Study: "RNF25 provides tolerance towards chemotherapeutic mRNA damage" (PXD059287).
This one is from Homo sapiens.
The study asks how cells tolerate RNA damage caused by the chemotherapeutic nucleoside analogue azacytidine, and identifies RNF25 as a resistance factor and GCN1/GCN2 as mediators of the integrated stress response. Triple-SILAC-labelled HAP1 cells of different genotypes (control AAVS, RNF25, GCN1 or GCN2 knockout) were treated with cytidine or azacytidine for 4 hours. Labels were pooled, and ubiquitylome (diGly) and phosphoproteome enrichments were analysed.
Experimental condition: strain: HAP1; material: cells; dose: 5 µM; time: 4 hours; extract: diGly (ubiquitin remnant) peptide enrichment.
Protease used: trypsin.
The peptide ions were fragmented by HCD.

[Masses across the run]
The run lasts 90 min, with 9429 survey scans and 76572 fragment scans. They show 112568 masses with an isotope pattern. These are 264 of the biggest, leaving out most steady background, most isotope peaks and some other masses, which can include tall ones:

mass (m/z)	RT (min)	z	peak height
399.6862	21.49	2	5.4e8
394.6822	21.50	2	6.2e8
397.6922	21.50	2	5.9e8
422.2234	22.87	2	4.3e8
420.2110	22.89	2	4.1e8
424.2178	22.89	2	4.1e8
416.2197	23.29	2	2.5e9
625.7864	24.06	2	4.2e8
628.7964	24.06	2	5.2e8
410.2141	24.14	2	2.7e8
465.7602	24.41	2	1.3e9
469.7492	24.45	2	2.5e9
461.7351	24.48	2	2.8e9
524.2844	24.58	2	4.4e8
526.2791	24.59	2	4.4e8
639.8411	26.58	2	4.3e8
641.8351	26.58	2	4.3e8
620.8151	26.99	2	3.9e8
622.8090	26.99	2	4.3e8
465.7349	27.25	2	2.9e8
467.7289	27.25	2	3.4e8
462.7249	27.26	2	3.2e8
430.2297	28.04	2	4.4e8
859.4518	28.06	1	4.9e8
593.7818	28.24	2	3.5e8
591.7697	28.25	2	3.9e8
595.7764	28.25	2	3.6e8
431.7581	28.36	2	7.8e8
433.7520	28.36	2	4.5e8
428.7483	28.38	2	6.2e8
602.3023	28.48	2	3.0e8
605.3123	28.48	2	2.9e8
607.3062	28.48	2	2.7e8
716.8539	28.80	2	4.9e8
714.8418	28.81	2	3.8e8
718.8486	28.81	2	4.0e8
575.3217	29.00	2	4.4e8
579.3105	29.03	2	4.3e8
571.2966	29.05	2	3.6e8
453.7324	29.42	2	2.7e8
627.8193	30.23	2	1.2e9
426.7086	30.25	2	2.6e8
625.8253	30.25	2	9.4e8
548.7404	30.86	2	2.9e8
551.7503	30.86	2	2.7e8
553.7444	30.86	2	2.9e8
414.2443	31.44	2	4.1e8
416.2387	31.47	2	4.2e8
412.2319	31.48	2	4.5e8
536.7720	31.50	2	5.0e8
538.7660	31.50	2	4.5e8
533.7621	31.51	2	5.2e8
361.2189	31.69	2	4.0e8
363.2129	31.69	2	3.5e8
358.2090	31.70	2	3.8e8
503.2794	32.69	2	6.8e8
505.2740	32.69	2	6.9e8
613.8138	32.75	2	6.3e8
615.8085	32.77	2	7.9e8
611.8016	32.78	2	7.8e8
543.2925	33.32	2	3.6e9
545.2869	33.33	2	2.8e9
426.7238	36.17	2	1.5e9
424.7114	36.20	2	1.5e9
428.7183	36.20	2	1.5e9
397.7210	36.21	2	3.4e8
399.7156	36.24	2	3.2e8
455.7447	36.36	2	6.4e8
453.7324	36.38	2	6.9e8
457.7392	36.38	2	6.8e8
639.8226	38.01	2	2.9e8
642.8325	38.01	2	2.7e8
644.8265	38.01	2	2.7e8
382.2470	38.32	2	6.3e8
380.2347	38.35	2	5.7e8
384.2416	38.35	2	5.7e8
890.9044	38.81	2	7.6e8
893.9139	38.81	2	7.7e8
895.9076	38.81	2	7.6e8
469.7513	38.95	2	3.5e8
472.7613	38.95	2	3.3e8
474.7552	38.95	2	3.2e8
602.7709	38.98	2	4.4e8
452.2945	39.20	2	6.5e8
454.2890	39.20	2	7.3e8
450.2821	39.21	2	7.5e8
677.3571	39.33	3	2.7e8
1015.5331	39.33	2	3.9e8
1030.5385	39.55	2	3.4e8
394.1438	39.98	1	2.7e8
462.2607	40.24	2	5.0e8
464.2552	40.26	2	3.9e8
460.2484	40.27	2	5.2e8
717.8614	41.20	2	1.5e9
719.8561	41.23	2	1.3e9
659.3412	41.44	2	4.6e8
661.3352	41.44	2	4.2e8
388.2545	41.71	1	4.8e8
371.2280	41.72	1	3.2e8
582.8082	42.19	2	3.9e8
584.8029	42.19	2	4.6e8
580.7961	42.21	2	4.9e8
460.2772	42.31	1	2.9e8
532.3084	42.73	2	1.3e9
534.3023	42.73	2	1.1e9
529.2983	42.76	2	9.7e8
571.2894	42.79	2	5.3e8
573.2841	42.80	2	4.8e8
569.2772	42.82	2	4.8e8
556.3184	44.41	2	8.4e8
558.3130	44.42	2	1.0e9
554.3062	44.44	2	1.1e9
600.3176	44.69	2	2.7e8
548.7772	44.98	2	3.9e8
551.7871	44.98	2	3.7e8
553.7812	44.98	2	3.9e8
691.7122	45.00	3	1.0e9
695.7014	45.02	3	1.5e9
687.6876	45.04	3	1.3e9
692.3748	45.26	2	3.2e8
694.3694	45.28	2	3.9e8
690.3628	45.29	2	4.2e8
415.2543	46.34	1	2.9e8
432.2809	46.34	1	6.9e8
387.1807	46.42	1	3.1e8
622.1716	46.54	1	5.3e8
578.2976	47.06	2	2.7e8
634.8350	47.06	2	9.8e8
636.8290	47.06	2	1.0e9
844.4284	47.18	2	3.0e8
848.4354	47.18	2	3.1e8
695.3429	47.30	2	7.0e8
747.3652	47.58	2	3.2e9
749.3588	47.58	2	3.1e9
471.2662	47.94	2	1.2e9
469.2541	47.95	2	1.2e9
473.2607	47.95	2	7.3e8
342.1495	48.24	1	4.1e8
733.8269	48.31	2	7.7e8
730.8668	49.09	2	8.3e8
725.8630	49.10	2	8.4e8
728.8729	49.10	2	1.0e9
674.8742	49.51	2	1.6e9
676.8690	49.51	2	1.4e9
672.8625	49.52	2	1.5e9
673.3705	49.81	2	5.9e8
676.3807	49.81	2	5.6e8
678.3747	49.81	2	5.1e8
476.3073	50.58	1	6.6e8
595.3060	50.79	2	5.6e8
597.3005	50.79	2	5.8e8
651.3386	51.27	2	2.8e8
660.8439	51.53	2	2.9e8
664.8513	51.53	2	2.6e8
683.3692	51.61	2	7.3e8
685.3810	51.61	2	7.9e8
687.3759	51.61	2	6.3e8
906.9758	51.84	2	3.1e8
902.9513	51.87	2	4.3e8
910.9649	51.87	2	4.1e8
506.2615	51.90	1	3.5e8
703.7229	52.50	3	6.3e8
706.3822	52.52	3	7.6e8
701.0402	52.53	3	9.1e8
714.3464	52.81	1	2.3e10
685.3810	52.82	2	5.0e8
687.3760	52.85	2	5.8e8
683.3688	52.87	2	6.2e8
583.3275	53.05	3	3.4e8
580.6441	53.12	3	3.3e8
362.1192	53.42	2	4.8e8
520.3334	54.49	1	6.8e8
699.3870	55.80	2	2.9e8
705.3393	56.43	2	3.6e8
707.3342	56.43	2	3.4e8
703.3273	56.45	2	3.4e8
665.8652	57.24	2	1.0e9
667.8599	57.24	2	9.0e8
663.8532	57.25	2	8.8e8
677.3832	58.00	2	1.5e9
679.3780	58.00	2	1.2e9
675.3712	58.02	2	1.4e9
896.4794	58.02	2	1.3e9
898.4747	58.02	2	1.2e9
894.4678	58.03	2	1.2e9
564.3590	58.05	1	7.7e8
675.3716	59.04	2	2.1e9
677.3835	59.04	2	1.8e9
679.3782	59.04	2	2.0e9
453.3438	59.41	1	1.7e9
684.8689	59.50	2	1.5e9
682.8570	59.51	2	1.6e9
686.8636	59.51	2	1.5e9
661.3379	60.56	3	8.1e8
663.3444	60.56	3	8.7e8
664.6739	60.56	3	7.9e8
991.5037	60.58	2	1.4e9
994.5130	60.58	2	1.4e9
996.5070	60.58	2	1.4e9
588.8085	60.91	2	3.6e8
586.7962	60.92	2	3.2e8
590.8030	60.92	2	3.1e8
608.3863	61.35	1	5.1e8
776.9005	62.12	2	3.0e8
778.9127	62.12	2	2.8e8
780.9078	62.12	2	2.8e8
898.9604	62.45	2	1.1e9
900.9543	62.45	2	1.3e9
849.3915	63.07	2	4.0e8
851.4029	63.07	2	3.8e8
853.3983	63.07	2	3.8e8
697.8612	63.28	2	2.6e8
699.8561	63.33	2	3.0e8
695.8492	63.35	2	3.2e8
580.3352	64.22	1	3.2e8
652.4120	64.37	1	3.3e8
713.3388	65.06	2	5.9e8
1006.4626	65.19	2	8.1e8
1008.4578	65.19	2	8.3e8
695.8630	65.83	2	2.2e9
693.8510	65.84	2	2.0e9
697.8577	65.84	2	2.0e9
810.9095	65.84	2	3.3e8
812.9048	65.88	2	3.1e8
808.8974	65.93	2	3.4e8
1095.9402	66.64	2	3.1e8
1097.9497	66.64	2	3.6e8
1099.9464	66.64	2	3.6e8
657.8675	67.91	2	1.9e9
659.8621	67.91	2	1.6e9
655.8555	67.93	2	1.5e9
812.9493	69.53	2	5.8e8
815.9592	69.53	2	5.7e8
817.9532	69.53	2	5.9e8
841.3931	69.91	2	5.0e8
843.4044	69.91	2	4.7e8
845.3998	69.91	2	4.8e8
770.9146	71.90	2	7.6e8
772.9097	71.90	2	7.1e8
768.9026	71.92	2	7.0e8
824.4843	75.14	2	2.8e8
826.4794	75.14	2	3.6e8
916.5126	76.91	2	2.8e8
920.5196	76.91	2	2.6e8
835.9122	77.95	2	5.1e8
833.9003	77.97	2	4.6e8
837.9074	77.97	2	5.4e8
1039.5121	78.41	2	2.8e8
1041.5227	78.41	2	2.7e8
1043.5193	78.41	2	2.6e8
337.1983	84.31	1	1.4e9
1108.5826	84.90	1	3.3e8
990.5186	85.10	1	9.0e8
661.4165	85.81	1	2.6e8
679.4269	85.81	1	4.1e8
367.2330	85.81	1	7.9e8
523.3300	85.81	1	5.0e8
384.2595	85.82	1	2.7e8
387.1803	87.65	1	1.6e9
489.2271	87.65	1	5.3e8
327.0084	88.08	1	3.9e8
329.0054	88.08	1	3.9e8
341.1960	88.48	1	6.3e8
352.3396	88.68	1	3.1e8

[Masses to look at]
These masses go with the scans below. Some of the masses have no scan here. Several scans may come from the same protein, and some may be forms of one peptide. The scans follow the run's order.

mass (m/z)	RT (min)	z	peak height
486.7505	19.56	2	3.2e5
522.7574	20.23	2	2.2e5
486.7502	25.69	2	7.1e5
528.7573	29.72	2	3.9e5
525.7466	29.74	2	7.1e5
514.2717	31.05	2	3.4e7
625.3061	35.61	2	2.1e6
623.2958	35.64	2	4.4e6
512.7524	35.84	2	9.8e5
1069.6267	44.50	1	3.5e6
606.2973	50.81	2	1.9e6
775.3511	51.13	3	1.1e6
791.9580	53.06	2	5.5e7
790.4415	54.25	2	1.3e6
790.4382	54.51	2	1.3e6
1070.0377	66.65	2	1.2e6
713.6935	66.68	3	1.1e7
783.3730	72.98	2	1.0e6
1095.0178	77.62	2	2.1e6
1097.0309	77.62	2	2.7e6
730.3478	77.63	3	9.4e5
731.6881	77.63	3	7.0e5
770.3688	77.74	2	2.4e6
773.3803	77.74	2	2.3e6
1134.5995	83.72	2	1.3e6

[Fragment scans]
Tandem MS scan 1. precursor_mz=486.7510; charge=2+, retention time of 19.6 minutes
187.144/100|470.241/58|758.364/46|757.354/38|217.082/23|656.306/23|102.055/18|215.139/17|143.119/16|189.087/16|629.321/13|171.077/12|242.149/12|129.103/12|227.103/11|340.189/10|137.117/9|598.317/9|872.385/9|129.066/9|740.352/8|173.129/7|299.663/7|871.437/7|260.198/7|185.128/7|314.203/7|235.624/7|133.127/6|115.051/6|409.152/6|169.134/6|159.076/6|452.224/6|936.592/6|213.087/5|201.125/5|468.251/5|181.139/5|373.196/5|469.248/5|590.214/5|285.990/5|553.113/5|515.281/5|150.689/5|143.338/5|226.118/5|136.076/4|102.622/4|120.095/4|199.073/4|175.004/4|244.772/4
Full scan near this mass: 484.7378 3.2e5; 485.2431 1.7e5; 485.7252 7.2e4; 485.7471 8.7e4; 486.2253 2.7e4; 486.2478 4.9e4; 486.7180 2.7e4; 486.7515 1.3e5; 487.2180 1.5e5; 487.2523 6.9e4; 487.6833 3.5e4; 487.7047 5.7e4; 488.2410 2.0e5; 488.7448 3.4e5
Fragment ions:
y2	314.20
y4	515.28
y5	629.32
y6	758.36
b2	215.14
y1-H2O	133.13
y6-H2O	740.35
a2	187.14
immonium E	102.06
immonium Y	136.08
Candidate: TLENNSYK(+4.03)
Chance of being right: 99%
From: Methylcytosine dioxygenase TET1 (TET1, Q8NFU7)

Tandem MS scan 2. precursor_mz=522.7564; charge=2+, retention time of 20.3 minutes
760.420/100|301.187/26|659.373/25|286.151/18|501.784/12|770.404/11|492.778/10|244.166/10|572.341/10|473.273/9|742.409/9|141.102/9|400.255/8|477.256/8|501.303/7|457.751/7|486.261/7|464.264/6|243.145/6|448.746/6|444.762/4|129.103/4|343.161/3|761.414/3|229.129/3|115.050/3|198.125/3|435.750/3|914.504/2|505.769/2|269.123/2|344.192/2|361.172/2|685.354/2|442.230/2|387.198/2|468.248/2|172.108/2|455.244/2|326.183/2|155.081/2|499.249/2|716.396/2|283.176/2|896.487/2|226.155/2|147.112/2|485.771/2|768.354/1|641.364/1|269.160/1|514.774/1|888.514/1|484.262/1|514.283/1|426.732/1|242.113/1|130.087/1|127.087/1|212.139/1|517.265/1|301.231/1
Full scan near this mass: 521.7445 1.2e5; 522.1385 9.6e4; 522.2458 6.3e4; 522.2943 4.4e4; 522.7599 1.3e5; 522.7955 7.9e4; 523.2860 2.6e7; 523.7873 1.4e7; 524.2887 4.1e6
Fragment ions: no assignments
Candidate: unassigned

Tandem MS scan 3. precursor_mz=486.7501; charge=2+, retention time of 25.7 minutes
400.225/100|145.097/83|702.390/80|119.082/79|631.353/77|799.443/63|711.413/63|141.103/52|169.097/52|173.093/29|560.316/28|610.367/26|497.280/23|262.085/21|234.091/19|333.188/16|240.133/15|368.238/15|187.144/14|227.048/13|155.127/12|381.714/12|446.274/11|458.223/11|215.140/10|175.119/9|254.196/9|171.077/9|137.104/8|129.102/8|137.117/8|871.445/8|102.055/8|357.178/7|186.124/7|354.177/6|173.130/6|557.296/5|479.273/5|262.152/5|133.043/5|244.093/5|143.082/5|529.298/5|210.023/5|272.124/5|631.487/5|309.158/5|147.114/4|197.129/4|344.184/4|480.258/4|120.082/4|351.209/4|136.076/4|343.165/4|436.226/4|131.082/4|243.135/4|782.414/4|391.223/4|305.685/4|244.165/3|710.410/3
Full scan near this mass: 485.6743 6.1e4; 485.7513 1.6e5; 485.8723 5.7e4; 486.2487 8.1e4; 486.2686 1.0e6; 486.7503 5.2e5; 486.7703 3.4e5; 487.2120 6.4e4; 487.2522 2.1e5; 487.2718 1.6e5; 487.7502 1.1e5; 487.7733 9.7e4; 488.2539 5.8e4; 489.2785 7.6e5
Fragment ions: no assignments
Candidate: no reliable match

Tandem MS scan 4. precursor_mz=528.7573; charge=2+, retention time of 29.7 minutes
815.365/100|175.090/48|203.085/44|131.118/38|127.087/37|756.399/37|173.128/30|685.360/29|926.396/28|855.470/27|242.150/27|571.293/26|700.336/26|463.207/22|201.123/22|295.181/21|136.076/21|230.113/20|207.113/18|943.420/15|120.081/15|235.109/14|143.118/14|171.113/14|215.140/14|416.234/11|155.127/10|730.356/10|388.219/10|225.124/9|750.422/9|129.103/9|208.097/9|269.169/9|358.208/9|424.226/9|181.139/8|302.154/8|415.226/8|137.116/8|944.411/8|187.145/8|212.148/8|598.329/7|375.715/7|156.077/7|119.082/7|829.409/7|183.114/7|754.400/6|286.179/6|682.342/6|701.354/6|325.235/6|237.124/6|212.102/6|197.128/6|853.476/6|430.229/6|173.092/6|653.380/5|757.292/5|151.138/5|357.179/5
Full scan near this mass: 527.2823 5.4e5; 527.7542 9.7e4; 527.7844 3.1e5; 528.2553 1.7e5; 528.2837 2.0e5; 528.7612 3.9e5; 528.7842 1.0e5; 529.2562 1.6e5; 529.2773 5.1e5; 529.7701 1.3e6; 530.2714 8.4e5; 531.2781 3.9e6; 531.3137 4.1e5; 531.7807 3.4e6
Fragment ions:
y1	181.14
y2	295.18
y3	424.23
y4	571.29
y5	700.34
y6	815.37
y7	943.42
b2	242.15
b3	357.18
y7-NH3	926.40
y7-H2O 2+	463.21
b2-NH3	225.12
immonium F	120.08
Candidate: LQDEFENR(+6.02)
Chance of being right: 99%
From: Eukaryotic translation initiation factor 4 gamma 2 (EIF4G2, P78344)

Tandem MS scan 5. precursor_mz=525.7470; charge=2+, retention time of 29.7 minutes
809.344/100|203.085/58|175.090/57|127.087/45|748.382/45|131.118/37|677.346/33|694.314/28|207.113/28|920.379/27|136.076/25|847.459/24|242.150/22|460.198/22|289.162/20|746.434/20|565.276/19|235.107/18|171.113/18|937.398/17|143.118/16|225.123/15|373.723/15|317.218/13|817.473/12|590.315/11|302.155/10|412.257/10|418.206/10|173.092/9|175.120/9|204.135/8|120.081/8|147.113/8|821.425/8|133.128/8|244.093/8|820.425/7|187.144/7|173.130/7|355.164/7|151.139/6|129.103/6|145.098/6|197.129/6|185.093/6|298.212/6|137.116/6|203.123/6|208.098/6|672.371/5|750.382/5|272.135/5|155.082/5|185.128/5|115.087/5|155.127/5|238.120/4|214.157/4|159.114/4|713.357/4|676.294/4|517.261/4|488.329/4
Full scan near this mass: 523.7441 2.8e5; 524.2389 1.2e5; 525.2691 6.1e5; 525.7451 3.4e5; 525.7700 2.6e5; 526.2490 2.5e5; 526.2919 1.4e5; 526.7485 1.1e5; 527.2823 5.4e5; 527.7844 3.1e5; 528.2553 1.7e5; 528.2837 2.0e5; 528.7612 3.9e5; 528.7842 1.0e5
Compared with scan 4, the neutral mass is about 6.02 Da lighter. The peaks in common include that scan's b2. Moved by the same mass: that scan's y1 to 175.12, y2 to 289.16, y3 to 418.21, y4 to 565.28, y5 to 694.31.
Fragment ions:
y1	175.12
y2	289.16
y3	418.21
y4	565.28
y5	694.31
y6	809.34
y7	937.40
b2	242.15
y2-NH3	272.14
y7-NH3	920.38
y7-H2O 2+	460.20
b2-NH3	225.12
a2	214.16
immonium F	120.08
Candidate: LQDEFENR
Chance of being right: 99%
From: Eukaryotic translation initiation factor 4 gamma 2 (EIF4G2, P78344)

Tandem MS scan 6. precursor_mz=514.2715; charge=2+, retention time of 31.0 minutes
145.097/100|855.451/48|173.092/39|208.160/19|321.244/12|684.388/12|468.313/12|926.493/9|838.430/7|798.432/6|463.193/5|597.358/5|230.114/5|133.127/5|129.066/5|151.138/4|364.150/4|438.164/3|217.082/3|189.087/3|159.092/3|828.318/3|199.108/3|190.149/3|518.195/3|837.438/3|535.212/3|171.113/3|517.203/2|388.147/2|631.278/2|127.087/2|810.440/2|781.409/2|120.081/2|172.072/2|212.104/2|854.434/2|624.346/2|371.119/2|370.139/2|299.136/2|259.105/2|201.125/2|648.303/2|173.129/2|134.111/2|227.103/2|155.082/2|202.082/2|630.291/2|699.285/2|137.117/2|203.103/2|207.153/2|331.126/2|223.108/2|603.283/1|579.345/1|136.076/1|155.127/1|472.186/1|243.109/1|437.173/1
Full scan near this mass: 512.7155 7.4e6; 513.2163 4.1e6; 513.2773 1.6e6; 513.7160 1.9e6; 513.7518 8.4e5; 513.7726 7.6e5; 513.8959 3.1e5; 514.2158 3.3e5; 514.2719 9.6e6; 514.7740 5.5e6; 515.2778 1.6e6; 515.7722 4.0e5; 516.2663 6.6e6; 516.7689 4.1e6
Fragment ions:
y1	151.14
y2	208.16
y3	321.24
y4	468.31
y5	597.36
y6	684.39
y7	798.43
y8	855.45
y9	926.49
b2	173.09
b3	230.11
y1-H2O	133.13
y1-NH3	134.11
y2-H2O	190.15
y5-H2O	579.35
y7-NH3	781.41
y8-H2O	837.44
y8-NH3	838.43
b2-H2O	155.08
b3-H2O	212.10
a2	145.10
int. AG	129.07
int. LG	171.11
int. GN	172.07
int. SE-CO	189.09
int. NS	202.08
int. SE	217.08
int. AGN	243.11
int. GNS	259.11
int. NSE	331.13
int. SEF	364.15
int. GNSE	388.15
immonium F	120.08
Candidate: TAGNSEFLGK(+4.03)
Chance of being right: 99%
From: Eukaryotic translation initiation factor 4 gamma 2 (EIF4G2, P78344)

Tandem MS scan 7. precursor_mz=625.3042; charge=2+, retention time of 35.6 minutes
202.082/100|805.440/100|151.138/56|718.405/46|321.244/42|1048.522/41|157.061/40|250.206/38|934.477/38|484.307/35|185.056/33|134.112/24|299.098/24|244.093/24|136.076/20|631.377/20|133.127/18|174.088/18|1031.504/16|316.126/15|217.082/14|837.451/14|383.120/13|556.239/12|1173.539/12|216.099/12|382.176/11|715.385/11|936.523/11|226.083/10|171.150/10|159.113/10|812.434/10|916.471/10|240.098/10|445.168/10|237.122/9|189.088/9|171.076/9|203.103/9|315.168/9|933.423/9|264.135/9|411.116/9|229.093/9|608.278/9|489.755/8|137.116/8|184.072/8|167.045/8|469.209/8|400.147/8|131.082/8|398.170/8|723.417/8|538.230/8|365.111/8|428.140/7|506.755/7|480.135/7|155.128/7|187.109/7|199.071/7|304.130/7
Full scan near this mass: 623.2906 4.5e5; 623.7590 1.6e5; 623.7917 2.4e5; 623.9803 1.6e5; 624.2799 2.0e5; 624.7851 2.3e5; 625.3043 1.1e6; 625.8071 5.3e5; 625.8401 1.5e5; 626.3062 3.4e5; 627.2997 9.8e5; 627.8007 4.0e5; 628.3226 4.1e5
Fragment ions:
y1	151.14
y2	250.21
y3	321.24
y4	484.31
y5	631.38
y6	718.41
y7	805.44
y8	934.48
y9	1048.52
b2	202.08
b3	316.13
b4	445.17
y1-H2O	133.13
y1-NH3	134.11
y8-H2O	916.47
y9-NH3	1031.50
b2-H2O	184.07
b2-NH3	185.06
b3-NH3	299.10
b4-NH3	428.14
a2	174.09
int. ES-CO	189.09
int. ES-H2O	199.07
int. NE-CO	216.10
int. ES	217.08
int. NE-H2O	226.08
int. NN	229.09
int. NE	244.09
int. FYA	382.18
int. SFY	398.17
int. SFYA	469.21
immonium Y	136.08
Candidate: SNNESSFYAVK(+4.03)
Chance of being right: 99%
From: Pre-mRNA-processing factor 39 (PRPF39, Q86UA1)

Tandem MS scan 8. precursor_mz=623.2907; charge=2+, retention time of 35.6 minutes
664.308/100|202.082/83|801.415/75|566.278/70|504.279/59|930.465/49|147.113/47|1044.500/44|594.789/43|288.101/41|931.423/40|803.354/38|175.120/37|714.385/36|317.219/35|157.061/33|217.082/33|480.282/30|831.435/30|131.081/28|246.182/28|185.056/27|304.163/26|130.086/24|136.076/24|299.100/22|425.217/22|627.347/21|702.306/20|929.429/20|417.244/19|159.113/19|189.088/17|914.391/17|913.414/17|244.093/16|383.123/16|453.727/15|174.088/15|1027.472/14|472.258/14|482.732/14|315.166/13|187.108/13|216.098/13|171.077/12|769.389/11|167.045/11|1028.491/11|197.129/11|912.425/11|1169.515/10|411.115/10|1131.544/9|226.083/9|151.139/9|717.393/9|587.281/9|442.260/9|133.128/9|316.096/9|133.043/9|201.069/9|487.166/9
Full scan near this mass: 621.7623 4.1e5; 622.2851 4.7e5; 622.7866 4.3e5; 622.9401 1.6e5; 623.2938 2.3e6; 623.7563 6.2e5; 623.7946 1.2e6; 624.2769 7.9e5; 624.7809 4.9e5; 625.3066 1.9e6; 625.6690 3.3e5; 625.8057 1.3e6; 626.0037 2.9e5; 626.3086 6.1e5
Compared with scan 7, the neutral mass is about 4.03 Da lighter. The peaks in common include that scan's b2. Shifted by that mass: that scan's y1 to 147.11, y2 to 246.18, y3 to 317.22, y4 to 480.28, y5 to 627.35.
Fragment ions:
y1	147.11
y2	246.18
y3	317.22
y4	480.28
y5	627.35
y6	714.39
y7	801.42
y8	930.47
y9	1044.50
b2	202.08
y1-NH3	130.09
y9-NH3	1027.47
b2-NH3	185.06
b3-NH3	299.10
a2	174.09
immonium Y	136.08
Candidate: SNNESSFYAVK
Chance of being right: 99%
From: Pre-mRNA-processing factor 39 (PRPF39, Q86UA1)

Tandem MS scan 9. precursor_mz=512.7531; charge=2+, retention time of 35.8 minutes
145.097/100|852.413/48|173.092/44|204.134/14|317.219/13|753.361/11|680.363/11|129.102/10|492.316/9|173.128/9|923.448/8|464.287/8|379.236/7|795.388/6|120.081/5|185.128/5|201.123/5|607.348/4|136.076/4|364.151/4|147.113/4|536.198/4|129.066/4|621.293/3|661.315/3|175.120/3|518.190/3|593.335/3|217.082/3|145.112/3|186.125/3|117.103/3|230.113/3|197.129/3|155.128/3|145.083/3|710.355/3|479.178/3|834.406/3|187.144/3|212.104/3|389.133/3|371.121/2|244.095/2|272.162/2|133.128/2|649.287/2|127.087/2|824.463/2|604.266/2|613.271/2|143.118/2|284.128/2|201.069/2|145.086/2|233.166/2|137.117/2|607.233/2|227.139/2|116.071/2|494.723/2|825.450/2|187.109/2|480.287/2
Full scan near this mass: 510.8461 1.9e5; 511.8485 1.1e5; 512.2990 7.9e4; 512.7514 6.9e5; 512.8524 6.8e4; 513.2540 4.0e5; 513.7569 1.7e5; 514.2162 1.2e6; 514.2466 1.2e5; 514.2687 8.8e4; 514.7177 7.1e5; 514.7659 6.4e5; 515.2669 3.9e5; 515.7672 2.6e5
Relative to scan 6, the neutral mass is about 3.04 Da lighter. Recurring here: that scan's b2 and b3. Moved by the same mass: scan 6's y7 to 795.39, y8 to 852.41, y9 to 923.45.
Fragment ions:
y1	147.11
y2	204.13
y3	317.22
y4	464.29
y5	593.34
y6	680.36
y7	795.39
y8	852.41
y9	923.45
b2	173.09
b3	230.11
y1-H2O	129.10
y2-H2O	186.13
y2-NH3	187.11
y8-H2O	834.41
b3-H2O	212.10
a2	145.10
int. AG	129.07
int. SE	217.08
int. AGN(+0.98)	244.10
int. SEF	364.15
int. GN(+0.98)SE	389.13
int. N(+0.98)SEF	479.18
immonium F	120.08
Candidate: TAGN(+0.98)SEFLGK
Chance of being right: 99%
From: Eukaryotic translation initiation factor 4 gamma 2 (EIF4G2, P78344)

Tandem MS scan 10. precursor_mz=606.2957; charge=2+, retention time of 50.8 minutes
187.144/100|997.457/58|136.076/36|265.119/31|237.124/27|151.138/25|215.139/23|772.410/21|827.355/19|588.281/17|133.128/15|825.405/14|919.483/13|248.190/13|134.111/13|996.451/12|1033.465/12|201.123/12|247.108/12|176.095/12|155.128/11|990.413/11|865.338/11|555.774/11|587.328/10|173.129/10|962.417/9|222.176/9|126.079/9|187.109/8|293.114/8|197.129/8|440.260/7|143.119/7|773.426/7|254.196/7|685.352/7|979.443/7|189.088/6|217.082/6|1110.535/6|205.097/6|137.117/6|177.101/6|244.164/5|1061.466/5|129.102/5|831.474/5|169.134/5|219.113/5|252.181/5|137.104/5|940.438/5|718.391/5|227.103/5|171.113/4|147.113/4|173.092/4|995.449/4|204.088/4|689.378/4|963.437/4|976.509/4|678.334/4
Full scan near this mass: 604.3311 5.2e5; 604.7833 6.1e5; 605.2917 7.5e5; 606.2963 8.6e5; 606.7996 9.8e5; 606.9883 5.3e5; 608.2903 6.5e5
Fragment ions:
y1	155.13
y2	254.20
y4	440.26
y5	587.33
y7	772.41
y8	919.48
b2	293.11
y1-H2O	137.12
a2	265.12
immonium Y	136.08
Candidate: EYFGQFGEVK(+8.01)
Chance of being right: 85%
From: RNA-binding protein Musashi homolog 1 (MSI1, O43347)

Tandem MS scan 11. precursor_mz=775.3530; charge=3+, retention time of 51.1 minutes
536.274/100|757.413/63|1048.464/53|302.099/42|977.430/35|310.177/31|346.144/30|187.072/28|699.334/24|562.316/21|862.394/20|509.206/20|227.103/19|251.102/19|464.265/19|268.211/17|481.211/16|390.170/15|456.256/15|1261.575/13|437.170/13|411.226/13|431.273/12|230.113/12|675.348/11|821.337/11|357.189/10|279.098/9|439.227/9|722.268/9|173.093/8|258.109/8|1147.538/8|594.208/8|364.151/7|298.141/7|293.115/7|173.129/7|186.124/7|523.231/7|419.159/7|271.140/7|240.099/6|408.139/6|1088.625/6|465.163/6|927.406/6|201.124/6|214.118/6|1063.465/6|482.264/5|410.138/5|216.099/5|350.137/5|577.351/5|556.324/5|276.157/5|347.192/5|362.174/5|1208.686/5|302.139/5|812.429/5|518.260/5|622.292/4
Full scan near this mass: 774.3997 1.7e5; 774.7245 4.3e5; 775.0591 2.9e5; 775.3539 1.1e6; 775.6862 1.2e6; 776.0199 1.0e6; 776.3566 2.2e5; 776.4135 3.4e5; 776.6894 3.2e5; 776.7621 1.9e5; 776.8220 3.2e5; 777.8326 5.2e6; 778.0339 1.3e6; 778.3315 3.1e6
Fragment ions:
y2	310.18
y3	439.23
y4	536.27
y5	699.33
y6	862.39
y7	977.43
y8	1048.46
y9	1147.54
y10	1261.58
b2	187.07
b3	302.10
b4	465.16
b5	594.21
b6	722.27
b7	821.34
b8	1063.47
y4-H2O	518.26
y10-H2O 2+	622.29
b8-H2O 2+	523.23
a4	437.17
int. NV-CO	186.12
int. NV	214.12
int. PE	227.10
int. EQ-CO	230.11
int. EQ-H2O	240.10
int. DY-CO	251.10
int. EQ	258.11
int. DY	279.10
int. YE	293.12
int. ADY	350.14
int. K(+114.04)N	357.19
int. YPE	390.17
int. DYE	408.14
int. VK(+114.04)N	456.26
Candidate: ADDYEQVK(+114.04)NVADYYPEYK
Chance of being right: 99%
From: V-type proton ATPase subunit d 1 (ATP6V0D1, P61421)

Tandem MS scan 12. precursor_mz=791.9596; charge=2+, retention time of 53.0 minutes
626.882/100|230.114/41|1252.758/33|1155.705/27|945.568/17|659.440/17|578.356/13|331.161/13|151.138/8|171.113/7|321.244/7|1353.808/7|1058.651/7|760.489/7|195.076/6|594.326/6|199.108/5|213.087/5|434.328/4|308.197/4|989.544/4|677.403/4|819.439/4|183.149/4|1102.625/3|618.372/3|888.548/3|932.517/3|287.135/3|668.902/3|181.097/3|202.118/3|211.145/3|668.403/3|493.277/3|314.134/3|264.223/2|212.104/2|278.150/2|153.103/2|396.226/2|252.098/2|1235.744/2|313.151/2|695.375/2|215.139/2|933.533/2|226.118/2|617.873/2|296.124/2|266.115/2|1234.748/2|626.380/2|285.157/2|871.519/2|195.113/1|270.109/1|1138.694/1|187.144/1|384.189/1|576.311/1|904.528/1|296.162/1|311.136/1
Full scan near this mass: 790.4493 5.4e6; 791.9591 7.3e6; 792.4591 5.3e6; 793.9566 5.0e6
Fragment ions:
y1	151.14
y2	264.22
y3	321.24
y4	434.33
y6	659.44
y7	760.49
y8	888.55
y9	945.57
y10	1058.65
y11	1155.71
y11 2+	578.36
y12	1252.76
y12 2+	626.88
y13	1353.81
y13 2+	677.40
b2	230.11
b3	331.16
b7	695.38
y8-NH3	871.52
y12-H2O	1234.75
y12-H2O 2+	617.87
y12-NH3 2+	618.37
y13-H2O 2+	668.40
b2-H2O	212.10
b2-NH3	213.09
b3-H2O	313.15
b3-NH3	314.13
a2	202.12
int. LG	171.11
int. TP-H2O	181.10
int. PL-CO	183.15
int. PP	195.11
int. TP	199.11
int. PL	211.15
int. PQ	226.12
int. TPP-H2O	278.15
int. GQT	287.14
int. TPP	296.16
int. PPL	308.20
int. GQTP	384.19
int. PLGQ	396.23
int. PPLGQ	493.28
int. PPLGQT	594.33
y13-H2O 2+ 13C	668.90
y12-H2O 13C	1235.74
Candidate: TQTPPLGQTPQLGLK(+4.03)
Chance of being right: 99%
From: Eukaryotic translation initiation factor 4 gamma 2 (EIF4G2, P78344)

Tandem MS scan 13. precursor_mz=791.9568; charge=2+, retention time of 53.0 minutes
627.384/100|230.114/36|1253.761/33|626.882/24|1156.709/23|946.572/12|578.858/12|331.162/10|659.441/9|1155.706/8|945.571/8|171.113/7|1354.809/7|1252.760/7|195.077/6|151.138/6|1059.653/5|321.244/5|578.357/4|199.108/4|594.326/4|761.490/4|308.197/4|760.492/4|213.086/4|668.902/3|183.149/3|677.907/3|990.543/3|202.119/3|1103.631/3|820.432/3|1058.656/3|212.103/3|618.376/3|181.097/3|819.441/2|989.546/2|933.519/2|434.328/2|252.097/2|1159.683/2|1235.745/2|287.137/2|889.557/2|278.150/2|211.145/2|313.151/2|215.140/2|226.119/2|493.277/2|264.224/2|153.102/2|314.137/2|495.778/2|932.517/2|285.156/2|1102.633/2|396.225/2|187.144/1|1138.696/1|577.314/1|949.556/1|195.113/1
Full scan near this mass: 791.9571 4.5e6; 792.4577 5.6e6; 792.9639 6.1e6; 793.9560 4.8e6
Same precursor as scan 12 and at about the same time. Shared peaks include scan 12's y6, y7, y9, y10, y11, y11 2+, y12 and y12 2+.
Fragment ions:
y1	151.14
y2	264.22
y3	321.24
y4	434.33
y6	659.44
y7	760.49
y9	945.57
y10	1058.66
y11	1155.71
y11 2+	578.36
y12	1252.76
y12 2+	626.88
b2	230.11
b3	331.16
y12-NH3	1235.75
y12-NH3 2+	618.38
y13-NH3 2+	668.90
b2-H2O	212.10
b2-NH3	213.09
b3-H2O	313.15
b3-NH3	314.14
a2	202.12
int. GQT	287.14
int. PPL	308.20
int. PLGQ	396.23
int. PPLGQ	493.28
int. PPLGQT	594.33
Candidate: TQTPPLGQTPQLGLK(+4.03)
Chance of being right: 99%
From: Eukaryotic translation initiation factor 4 gamma 2 (EIF4G2, P78344)

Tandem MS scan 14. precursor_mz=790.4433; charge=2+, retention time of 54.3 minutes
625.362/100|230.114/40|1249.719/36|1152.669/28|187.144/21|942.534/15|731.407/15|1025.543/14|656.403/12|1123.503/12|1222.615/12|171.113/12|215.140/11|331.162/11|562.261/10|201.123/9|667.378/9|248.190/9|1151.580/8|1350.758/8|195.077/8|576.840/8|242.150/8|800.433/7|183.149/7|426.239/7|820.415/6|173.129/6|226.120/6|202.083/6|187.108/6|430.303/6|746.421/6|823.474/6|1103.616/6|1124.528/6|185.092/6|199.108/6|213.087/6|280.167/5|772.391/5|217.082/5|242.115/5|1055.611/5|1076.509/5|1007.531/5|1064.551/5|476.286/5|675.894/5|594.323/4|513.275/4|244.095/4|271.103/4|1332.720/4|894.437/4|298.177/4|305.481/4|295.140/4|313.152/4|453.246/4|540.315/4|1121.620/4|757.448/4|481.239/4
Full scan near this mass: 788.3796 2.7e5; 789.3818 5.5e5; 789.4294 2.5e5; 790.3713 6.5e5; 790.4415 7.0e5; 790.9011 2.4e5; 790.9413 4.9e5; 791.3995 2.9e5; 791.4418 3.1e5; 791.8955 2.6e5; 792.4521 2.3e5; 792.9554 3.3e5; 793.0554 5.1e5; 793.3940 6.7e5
Relative to scan 13, the neutral mass is about 3.03 Da lighter. The peaks in common include that scan's b2 and b3. Moved by the same mass: that scan's y6 to 656.40, y7 to 757.45, y9 to 942.53, y10 to 1055.61, y11 to 1152.67.
Fragment ions:
y4	430.30
y6	656.40
y7	757.45
y9	942.53
y10	1055.61
y11	1152.67
y11 2+	576.84
y12	1249.72
y12 2+	625.36
y13	1350.76
y13 2+	675.89
b2	230.11
b3	331.16
y13-NH3 2+	667.38
y14-NH3 2+	731.41
b2-NH3	213.09
b3-H2O	313.15
int. LG	171.11
int. TP	199.11
int. PPLGQT	594.32
Candidate: TQTPPLGQTPQ(+0.98)LGLK
Chance of being right: 98%
From: Eukaryotic translation initiation factor 4 gamma 2 (EIF4G2, P78344)

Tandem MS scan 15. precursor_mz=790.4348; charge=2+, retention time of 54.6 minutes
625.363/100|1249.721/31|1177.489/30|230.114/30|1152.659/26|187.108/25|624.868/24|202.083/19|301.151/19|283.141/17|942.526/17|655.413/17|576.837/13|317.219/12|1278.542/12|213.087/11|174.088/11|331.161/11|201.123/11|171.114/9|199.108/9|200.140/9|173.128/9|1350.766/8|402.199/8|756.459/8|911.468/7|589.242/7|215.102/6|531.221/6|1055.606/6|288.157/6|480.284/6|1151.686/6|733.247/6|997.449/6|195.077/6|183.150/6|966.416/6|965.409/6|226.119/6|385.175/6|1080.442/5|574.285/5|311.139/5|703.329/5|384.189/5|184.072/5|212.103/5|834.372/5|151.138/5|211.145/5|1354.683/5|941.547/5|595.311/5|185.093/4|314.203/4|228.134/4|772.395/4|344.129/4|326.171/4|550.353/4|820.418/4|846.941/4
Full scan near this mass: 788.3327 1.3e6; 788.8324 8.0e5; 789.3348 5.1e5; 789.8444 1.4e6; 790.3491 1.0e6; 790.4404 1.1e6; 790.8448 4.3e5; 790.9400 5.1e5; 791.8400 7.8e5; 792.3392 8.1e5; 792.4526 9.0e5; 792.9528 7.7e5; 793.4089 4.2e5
Same precursor as scan 14 and at about the same time. A modification may sit on another residue here, which would move the fragments between the two sites. Recurring here: scan 14's b3, y9, y10, y11, y11 2+, y12, y12 2+ and y13.
Fragment ions:
y3	317.22
y6	655.41
y7	756.46
y9	942.53
y10	1055.61
y11	1152.66
y11 2+	576.84
y12	1249.72
y12 2+	625.36
y13	1350.77
b2	230.11
b3	331.16
b2-H2O	212.10
b2-NH3	213.09
int. LG	171.11
int. PL-CO	183.15
int. TP	199.11
int. PL	211.15
int. PQ	226.12
int. GQ(+0.98)TP	385.18
int. PPLGQ(+0.98)T	595.31
Candidate: TQTPPLGQ(+0.98)TPQLGLK
Chance of being right: 95%
From: Eukaryotic translation initiation factor 4 gamma 2 (EIF4G2, P78344)

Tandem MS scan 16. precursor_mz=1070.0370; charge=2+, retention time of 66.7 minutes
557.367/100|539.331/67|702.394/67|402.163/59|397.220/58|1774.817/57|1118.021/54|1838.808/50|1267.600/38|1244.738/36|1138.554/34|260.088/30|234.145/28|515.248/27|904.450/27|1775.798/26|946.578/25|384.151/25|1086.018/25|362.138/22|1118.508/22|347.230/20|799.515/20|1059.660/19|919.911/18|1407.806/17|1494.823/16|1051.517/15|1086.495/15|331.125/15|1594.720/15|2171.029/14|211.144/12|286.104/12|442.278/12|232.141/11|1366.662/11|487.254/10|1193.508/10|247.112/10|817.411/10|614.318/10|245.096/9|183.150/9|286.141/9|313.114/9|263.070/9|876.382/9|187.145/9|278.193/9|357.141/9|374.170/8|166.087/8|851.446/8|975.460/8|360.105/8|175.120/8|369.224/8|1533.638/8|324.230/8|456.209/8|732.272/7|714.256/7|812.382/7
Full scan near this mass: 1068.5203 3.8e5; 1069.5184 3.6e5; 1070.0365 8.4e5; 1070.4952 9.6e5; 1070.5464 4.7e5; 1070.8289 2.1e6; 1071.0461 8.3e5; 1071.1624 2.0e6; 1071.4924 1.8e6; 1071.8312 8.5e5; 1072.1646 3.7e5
Fragment ions:
y2	234.15
y3	347.23
y5	557.37
y6	799.52
y7	946.58
y8	1059.66
y10	1244.74
y11	1407.81
y12	1494.82
b3	286.14
b7	732.27
b11	1193.51
b7-H2O	714.26
b15-H2O	1774.82
b15-NH3	1775.80
int. PII	324.23
int. DDE	360.11
Candidate: DGIDDESYGQIFK(+114.04)PIISK
Chance of being right: 99%
From: Histone deacetylase 2 (HDAC2, Q92769)

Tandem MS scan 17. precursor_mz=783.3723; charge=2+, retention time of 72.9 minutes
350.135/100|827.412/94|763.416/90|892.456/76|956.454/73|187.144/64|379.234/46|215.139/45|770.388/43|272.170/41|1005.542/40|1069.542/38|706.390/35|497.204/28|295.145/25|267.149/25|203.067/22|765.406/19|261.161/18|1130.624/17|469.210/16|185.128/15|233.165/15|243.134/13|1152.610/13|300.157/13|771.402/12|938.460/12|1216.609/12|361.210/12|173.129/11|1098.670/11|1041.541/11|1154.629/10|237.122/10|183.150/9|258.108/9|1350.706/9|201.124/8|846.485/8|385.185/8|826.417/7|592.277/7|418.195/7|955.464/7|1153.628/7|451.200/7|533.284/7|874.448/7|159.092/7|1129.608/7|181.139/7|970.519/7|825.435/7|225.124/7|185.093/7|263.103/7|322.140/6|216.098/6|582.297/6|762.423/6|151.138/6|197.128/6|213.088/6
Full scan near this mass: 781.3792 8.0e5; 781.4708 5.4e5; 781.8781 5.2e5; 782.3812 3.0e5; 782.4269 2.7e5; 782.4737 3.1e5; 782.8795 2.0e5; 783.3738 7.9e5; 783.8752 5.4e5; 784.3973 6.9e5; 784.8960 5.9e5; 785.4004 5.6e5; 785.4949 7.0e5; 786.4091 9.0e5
Fragment ions:
y1	185.13
y3	379.23
y6	770.39
y7	827.41
y8	956.45
y9	1069.54
y10	1216.61
b2	203.07
b3	350.14
b4	497.20
y6-CH4SO	706.39
y7-CH4SO	763.42
y8-CH4SO	892.46
y9-CH4SO	1005.54
y10-CH4SO	1152.61
b5-H2O	592.28
a3	322.14
a4	469.21
int. LEG	300.16
Candidate: SDFFLEGPFM(+15.99)PPR(+10.01)
Chance of being right: 99%
From: Eukaryotic translation initiation factor 4 gamma 2 (EIF4G2, P78344)

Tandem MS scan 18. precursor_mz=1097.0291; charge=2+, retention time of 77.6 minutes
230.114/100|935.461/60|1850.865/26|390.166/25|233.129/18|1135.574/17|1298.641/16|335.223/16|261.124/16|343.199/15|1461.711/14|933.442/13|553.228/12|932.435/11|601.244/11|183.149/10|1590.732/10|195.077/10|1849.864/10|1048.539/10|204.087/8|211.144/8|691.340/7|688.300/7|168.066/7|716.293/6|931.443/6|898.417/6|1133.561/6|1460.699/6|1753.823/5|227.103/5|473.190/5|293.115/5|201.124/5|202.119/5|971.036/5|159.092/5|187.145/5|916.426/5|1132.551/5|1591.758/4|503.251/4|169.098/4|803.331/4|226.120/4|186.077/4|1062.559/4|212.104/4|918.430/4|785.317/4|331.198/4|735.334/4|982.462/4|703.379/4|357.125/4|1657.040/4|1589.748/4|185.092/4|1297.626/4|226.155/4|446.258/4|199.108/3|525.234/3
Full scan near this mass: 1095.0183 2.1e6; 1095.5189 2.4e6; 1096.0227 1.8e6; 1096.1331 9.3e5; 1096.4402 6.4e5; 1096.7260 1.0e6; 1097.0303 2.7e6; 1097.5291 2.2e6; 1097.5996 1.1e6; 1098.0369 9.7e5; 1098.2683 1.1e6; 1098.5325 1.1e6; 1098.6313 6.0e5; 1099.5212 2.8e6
Fragment ions:
y3	335.22
y5	691.34
y7	935.46
y8	1048.54
y9	1135.57
y10	1298.64
y11	1461.71
y12	1590.73
y13	1753.82
y14	1850.87
b2	230.11
b3	343.20
y4-NH3	446.26
y7-NH3	918.43
b2-H2O	212.10
a2	202.12
int. LP-CO	183.15
int. PS	185.09
int. SL	201.12
int. LP	211.14
int. QP	226.12
int. PY-CO	233.13
int. PY	261.12
int. YE	293.12
int. C[+125.0477]Q	357.13
int. PYE	390.17
int. PFC[+125.0477]	473.19
int. LPYE	503.25
int. PYEY	553.23
int. PFC[+125.0477]Q	601.24
int. PYEYY	716.29
int. PYEYYS	803.33
Candidate: TQLPYEYYSLPFC[+125.0477]QPSK[+4.0251]
Chance of being right: 90%
From: Transmembrane 9 superfamily member 4 (TM9SF4, Q92544)

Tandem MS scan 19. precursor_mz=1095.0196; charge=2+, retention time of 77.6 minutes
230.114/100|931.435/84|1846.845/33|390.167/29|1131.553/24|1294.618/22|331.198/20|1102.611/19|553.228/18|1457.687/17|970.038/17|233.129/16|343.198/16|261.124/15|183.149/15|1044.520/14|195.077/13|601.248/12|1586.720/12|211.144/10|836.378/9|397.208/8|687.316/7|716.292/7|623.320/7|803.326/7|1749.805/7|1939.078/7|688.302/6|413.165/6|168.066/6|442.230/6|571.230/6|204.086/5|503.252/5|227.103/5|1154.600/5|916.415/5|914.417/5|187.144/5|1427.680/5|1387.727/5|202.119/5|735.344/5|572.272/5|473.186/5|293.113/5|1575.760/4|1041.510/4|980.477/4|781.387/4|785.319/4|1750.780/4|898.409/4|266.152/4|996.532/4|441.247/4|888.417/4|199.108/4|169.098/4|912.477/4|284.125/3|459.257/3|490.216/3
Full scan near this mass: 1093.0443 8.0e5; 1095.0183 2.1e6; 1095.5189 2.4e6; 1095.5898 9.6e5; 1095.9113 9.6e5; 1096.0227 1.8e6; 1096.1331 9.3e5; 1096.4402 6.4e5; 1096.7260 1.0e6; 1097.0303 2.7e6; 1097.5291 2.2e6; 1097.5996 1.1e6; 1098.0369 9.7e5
Relative to scan 18, this peptide measures about 4.02 Da lighter. The peaks in common include that scan's b2 and b3. Shifted by that mass: scan 18's y3 to 331.20, y5 to 687.32, y7 to 931.44, y8 to 1044.52, y9 to 1131.55.
Fragment ions:
y3	331.20
y4	459.26
y5	687.32
y7	931.44
y8	1044.52
y9	1131.55
y10	1294.62
y11	1457.69
y12	1586.72
y13	1749.81
y14	1846.85
b2	230.11
b3	343.20
y4-H2O	441.25
y4-NH3	442.23
y7-NH3	914.42
a2	202.12
int. LP-CO	183.15
int. LP	211.14
int. PY-CO	233.13
int. PY	261.12
int. YE	293.11
int. PYE	390.17
int. PFC[+125.0477]	473.19
int. LPYE	503.25
int. PYEY	553.23
int. PFC[+125.0477]Q	601.25
int. PYEYY	716.29
int. PYEYYS	803.33
Candidate: TQLPYEYYSLPFC[+125.0477]QPSK
Chance of being right: 90%
From: Transmembrane 9 superfamily member 4 (TM9SF4, Q92544)

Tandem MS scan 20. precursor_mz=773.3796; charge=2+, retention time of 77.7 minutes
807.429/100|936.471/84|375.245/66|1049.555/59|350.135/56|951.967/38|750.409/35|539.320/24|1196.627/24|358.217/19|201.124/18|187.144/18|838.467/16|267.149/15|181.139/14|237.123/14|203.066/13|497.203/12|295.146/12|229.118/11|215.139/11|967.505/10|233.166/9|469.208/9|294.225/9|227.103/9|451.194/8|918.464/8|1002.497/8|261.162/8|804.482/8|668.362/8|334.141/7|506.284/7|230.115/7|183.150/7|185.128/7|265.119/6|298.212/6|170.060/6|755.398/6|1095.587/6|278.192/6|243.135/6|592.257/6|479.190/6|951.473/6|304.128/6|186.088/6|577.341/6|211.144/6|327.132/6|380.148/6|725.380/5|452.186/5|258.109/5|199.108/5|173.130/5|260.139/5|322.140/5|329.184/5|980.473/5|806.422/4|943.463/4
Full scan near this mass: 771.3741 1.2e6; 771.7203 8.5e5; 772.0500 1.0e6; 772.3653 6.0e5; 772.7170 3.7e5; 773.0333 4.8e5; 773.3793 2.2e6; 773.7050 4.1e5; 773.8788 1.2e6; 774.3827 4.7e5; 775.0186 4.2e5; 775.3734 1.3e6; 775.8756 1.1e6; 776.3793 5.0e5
Against scan 17, the neutral mass is about 19.99 Da lighter. Shared peaks include that scan's b2, b3 and b4. Moved by the same mass: that scan's y6 to 750.41, y7 to 807.43, y8 to 936.47, y9 to 1049.56, y10 to 1196.63.
Fragment ions:
y1	181.14
y2	278.19
y3	375.25
y4	506.28
y6	750.41
y7	807.43
y8	936.47
y9	1049.56
y10	1196.63
b2	203.07
b3	350.14
b4	497.20
y3-NH3	358.22
y8-H2O	918.46
b4-H2O	479.19
a3	322.14
a4	469.21
int. LE-CO	215.14
int. FL-CO	233.17
int. LE	243.14
int. FL	261.16
int. FF-CO	267.15
int. FF	295.15
Candidate: SDFFLEGPFMPPR(+6.02)
Chance of being right: 99%
From: Eukaryotic translation initiation factor 4 gamma 2 (EIF4G2, P78344)

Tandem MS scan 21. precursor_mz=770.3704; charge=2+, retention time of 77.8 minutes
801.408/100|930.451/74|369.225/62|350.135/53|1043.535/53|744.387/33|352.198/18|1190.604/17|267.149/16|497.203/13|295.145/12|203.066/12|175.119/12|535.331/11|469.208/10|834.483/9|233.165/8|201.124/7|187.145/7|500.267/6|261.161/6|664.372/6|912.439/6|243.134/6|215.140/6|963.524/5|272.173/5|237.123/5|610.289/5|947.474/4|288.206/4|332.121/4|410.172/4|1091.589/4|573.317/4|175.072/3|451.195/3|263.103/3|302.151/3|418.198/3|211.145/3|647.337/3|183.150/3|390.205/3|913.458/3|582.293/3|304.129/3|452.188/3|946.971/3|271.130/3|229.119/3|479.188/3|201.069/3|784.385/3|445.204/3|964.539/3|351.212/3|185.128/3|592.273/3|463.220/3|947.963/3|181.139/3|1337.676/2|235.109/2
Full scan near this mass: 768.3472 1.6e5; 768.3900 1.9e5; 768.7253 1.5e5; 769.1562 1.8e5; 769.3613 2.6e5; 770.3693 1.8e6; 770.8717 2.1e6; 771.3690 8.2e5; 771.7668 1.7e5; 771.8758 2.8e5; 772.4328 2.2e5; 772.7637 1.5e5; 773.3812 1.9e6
Compared with scan 20, the neutral mass is about 6.02 Da lighter. Recurring here: that scan's b2, b3 and b4. Shifted by that mass: scan 20's y1 to 175.12, y2 to 272.17, y3 to 369.23, y4 to 500.27, y6 to 744.39.
Fragment ions:
y1	175.12
y2	272.17
y3	369.23
y4	500.27
y5	647.34
y6	744.39
y7	801.41
y8	930.45
y9	1043.54
y10	1190.60
y11	1337.68
b2	203.07
b3	350.14
b4	497.20
b5	610.29
y3-H2O	351.21
y3-NH3	352.20
y7-NH3	784.39
y8-H2O	912.44
b3-H2O	332.12
b4-H2O	479.19
b5-H2O	592.27
a2	175.07
a4	469.21
a5	582.29
int. LE-CO	215.14
int. FL-CO	233.17
int. DF-CO	235.11
int. LE	243.13
int. FL	261.16
int. DF	263.10
int. FF-CO	267.15
int. FF	295.15
int. GPF	302.15
int. FLE	390.21
int. DFF	410.17
Candidate: SDFFLEGPFMPPR
Chance of being right: 99%
From: Eukaryotic translation initiation factor 4 gamma 2 (EIF4G2, P78344)

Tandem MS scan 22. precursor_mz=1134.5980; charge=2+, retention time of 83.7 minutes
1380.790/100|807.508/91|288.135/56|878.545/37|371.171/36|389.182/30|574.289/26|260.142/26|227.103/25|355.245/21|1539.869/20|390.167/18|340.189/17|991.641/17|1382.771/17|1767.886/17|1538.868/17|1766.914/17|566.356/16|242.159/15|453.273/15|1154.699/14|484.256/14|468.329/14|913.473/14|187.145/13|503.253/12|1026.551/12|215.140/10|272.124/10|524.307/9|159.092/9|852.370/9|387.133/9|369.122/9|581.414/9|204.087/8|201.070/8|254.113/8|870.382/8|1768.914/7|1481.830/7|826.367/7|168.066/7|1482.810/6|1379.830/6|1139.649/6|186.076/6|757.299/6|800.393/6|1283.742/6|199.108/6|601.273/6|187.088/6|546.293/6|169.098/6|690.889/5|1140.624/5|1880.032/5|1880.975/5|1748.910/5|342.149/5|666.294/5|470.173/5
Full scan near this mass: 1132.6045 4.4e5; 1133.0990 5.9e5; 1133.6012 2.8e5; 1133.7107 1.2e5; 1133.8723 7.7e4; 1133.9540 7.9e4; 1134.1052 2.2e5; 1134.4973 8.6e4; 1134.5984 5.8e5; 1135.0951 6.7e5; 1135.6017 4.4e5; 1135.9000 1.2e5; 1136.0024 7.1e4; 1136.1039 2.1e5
Fragment ions:
y2	242.16
y3	355.25
y4	468.33
y5	581.41
y7	807.51
y8	878.55
y9	991.64
y10	1154.70
y11	1283.74
y12	1380.79
y12 2+	690.89
y13	1481.83
y14	1538.87
y15	1766.91
y16	1880.03
b2	288.14
b3	389.18
y15-H2O	1748.91
b3-H2O	371.17
b4-H2O	484.26
b7-H2O	870.38
a2	260.14
int. AP	169.10
int. TL-CO	187.15
int. TP	199.11
int. TL	215.14
int. PE	227.10
int. PEI	340.19
int. LC[+125.0477]	342.15
int. C[+125.0477]GT-H2O	369.12
int. C[+125.0477]GT	387.13
int. PEY	390.17
int. PEII	453.27
int. PEYL	503.25
int. PEIIL	566.36
int. PEYLA	574.29
immonium W	159.09
y14 13C	1539.87
Candidate: TWTLC[+125.0477]GTPEYLAPEIILSK[+8.0142]
Chance of being right: 90%
From: cAMP-dependent protein kinase catalytic subunit alpha (PRKACA, P17612) (or a close relative)

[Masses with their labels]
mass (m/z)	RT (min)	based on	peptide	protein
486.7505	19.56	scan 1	TLENNSYK(+4.03)	TET1
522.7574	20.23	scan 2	no label	-
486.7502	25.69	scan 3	no label	-
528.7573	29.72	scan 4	LQDEFENR(+6.02)	EIF4G2
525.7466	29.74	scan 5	LQDEFENR	EIF4G2
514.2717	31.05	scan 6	TAGNSEFLGK(+4.03)	EIF4G2
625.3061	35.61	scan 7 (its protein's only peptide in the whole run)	SNNESSFYAVK(+4.03)	PRPF39 (rests on one peptide)
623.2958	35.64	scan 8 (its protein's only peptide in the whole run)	SNNESSFYAVK	PRPF39 (rests on one peptide)
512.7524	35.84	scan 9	TAGN(+0.98)SEFLGK	EIF4G2
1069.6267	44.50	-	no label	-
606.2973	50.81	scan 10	EYFGQFGEVK(+8.01)	MSI1
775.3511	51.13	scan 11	ADDYEQVK(+114.04)NVADYYPEYK	ATP6V0D1
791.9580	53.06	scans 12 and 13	TQTPPLGQTPQLGLK(+4.03)	EIF4G2
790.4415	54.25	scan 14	TQTPPLGQTPQ(+0.98)LGLK	EIF4G2
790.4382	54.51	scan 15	TQTPPLGQ(+0.98)TPQLGLK	EIF4G2
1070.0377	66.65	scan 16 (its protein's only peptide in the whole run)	DGIDDESYGQIFK(+114.04)PIISK	HDAC2 (rests on one peptide)
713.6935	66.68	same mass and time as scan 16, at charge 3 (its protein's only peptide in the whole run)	DGIDDESYGQIFK(+114.04)PIISK	HDAC2 (rests on one peptide)
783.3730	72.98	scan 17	SDFFLEGPFM(+15.99)PPR(+10.01)	EIF4G2
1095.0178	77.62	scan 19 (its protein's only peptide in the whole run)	TQLPYEYYSLPFC[+125.0477]QPSK	TM9SF4 (rests on one peptide)
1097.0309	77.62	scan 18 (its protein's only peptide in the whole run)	TQLPYEYYSLPFC[+125.0477]QPSK[+4.0251]	TM9SF4 (rests on one peptide)
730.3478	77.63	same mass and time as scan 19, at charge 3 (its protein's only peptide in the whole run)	TQLPYEYYSLPFC[+125.0477]QPSK	TM9SF4 (rests on one peptide)
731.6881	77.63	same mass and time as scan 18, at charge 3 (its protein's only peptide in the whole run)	TQLPYEYYSLPFC[+125.0477]QPSK[+4.0251]	TM9SF4 (rests on one peptide)
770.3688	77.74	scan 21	SDFFLEGPFMPPR	EIF4G2
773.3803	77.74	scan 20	SDFFLEGPFMPPR(+6.02)	EIF4G2
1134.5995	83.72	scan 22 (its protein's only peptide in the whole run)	TWTLC[+125.0477]GTPEYLAPEIILSK[+8.0142]	PRKACA (or a close relative) (rests on one peptide)

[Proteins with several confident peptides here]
- Scans 4, 5, 6, 9, 12, 13, 14, 15, 17, 20 and 21: 4 peptides of Eukaryotic translation initiation factor 4 gamma 2 (EIF4G2, P78344). These scans cover residues 32-41, 171-178, 348-360 and 506-520 of its 907 residues.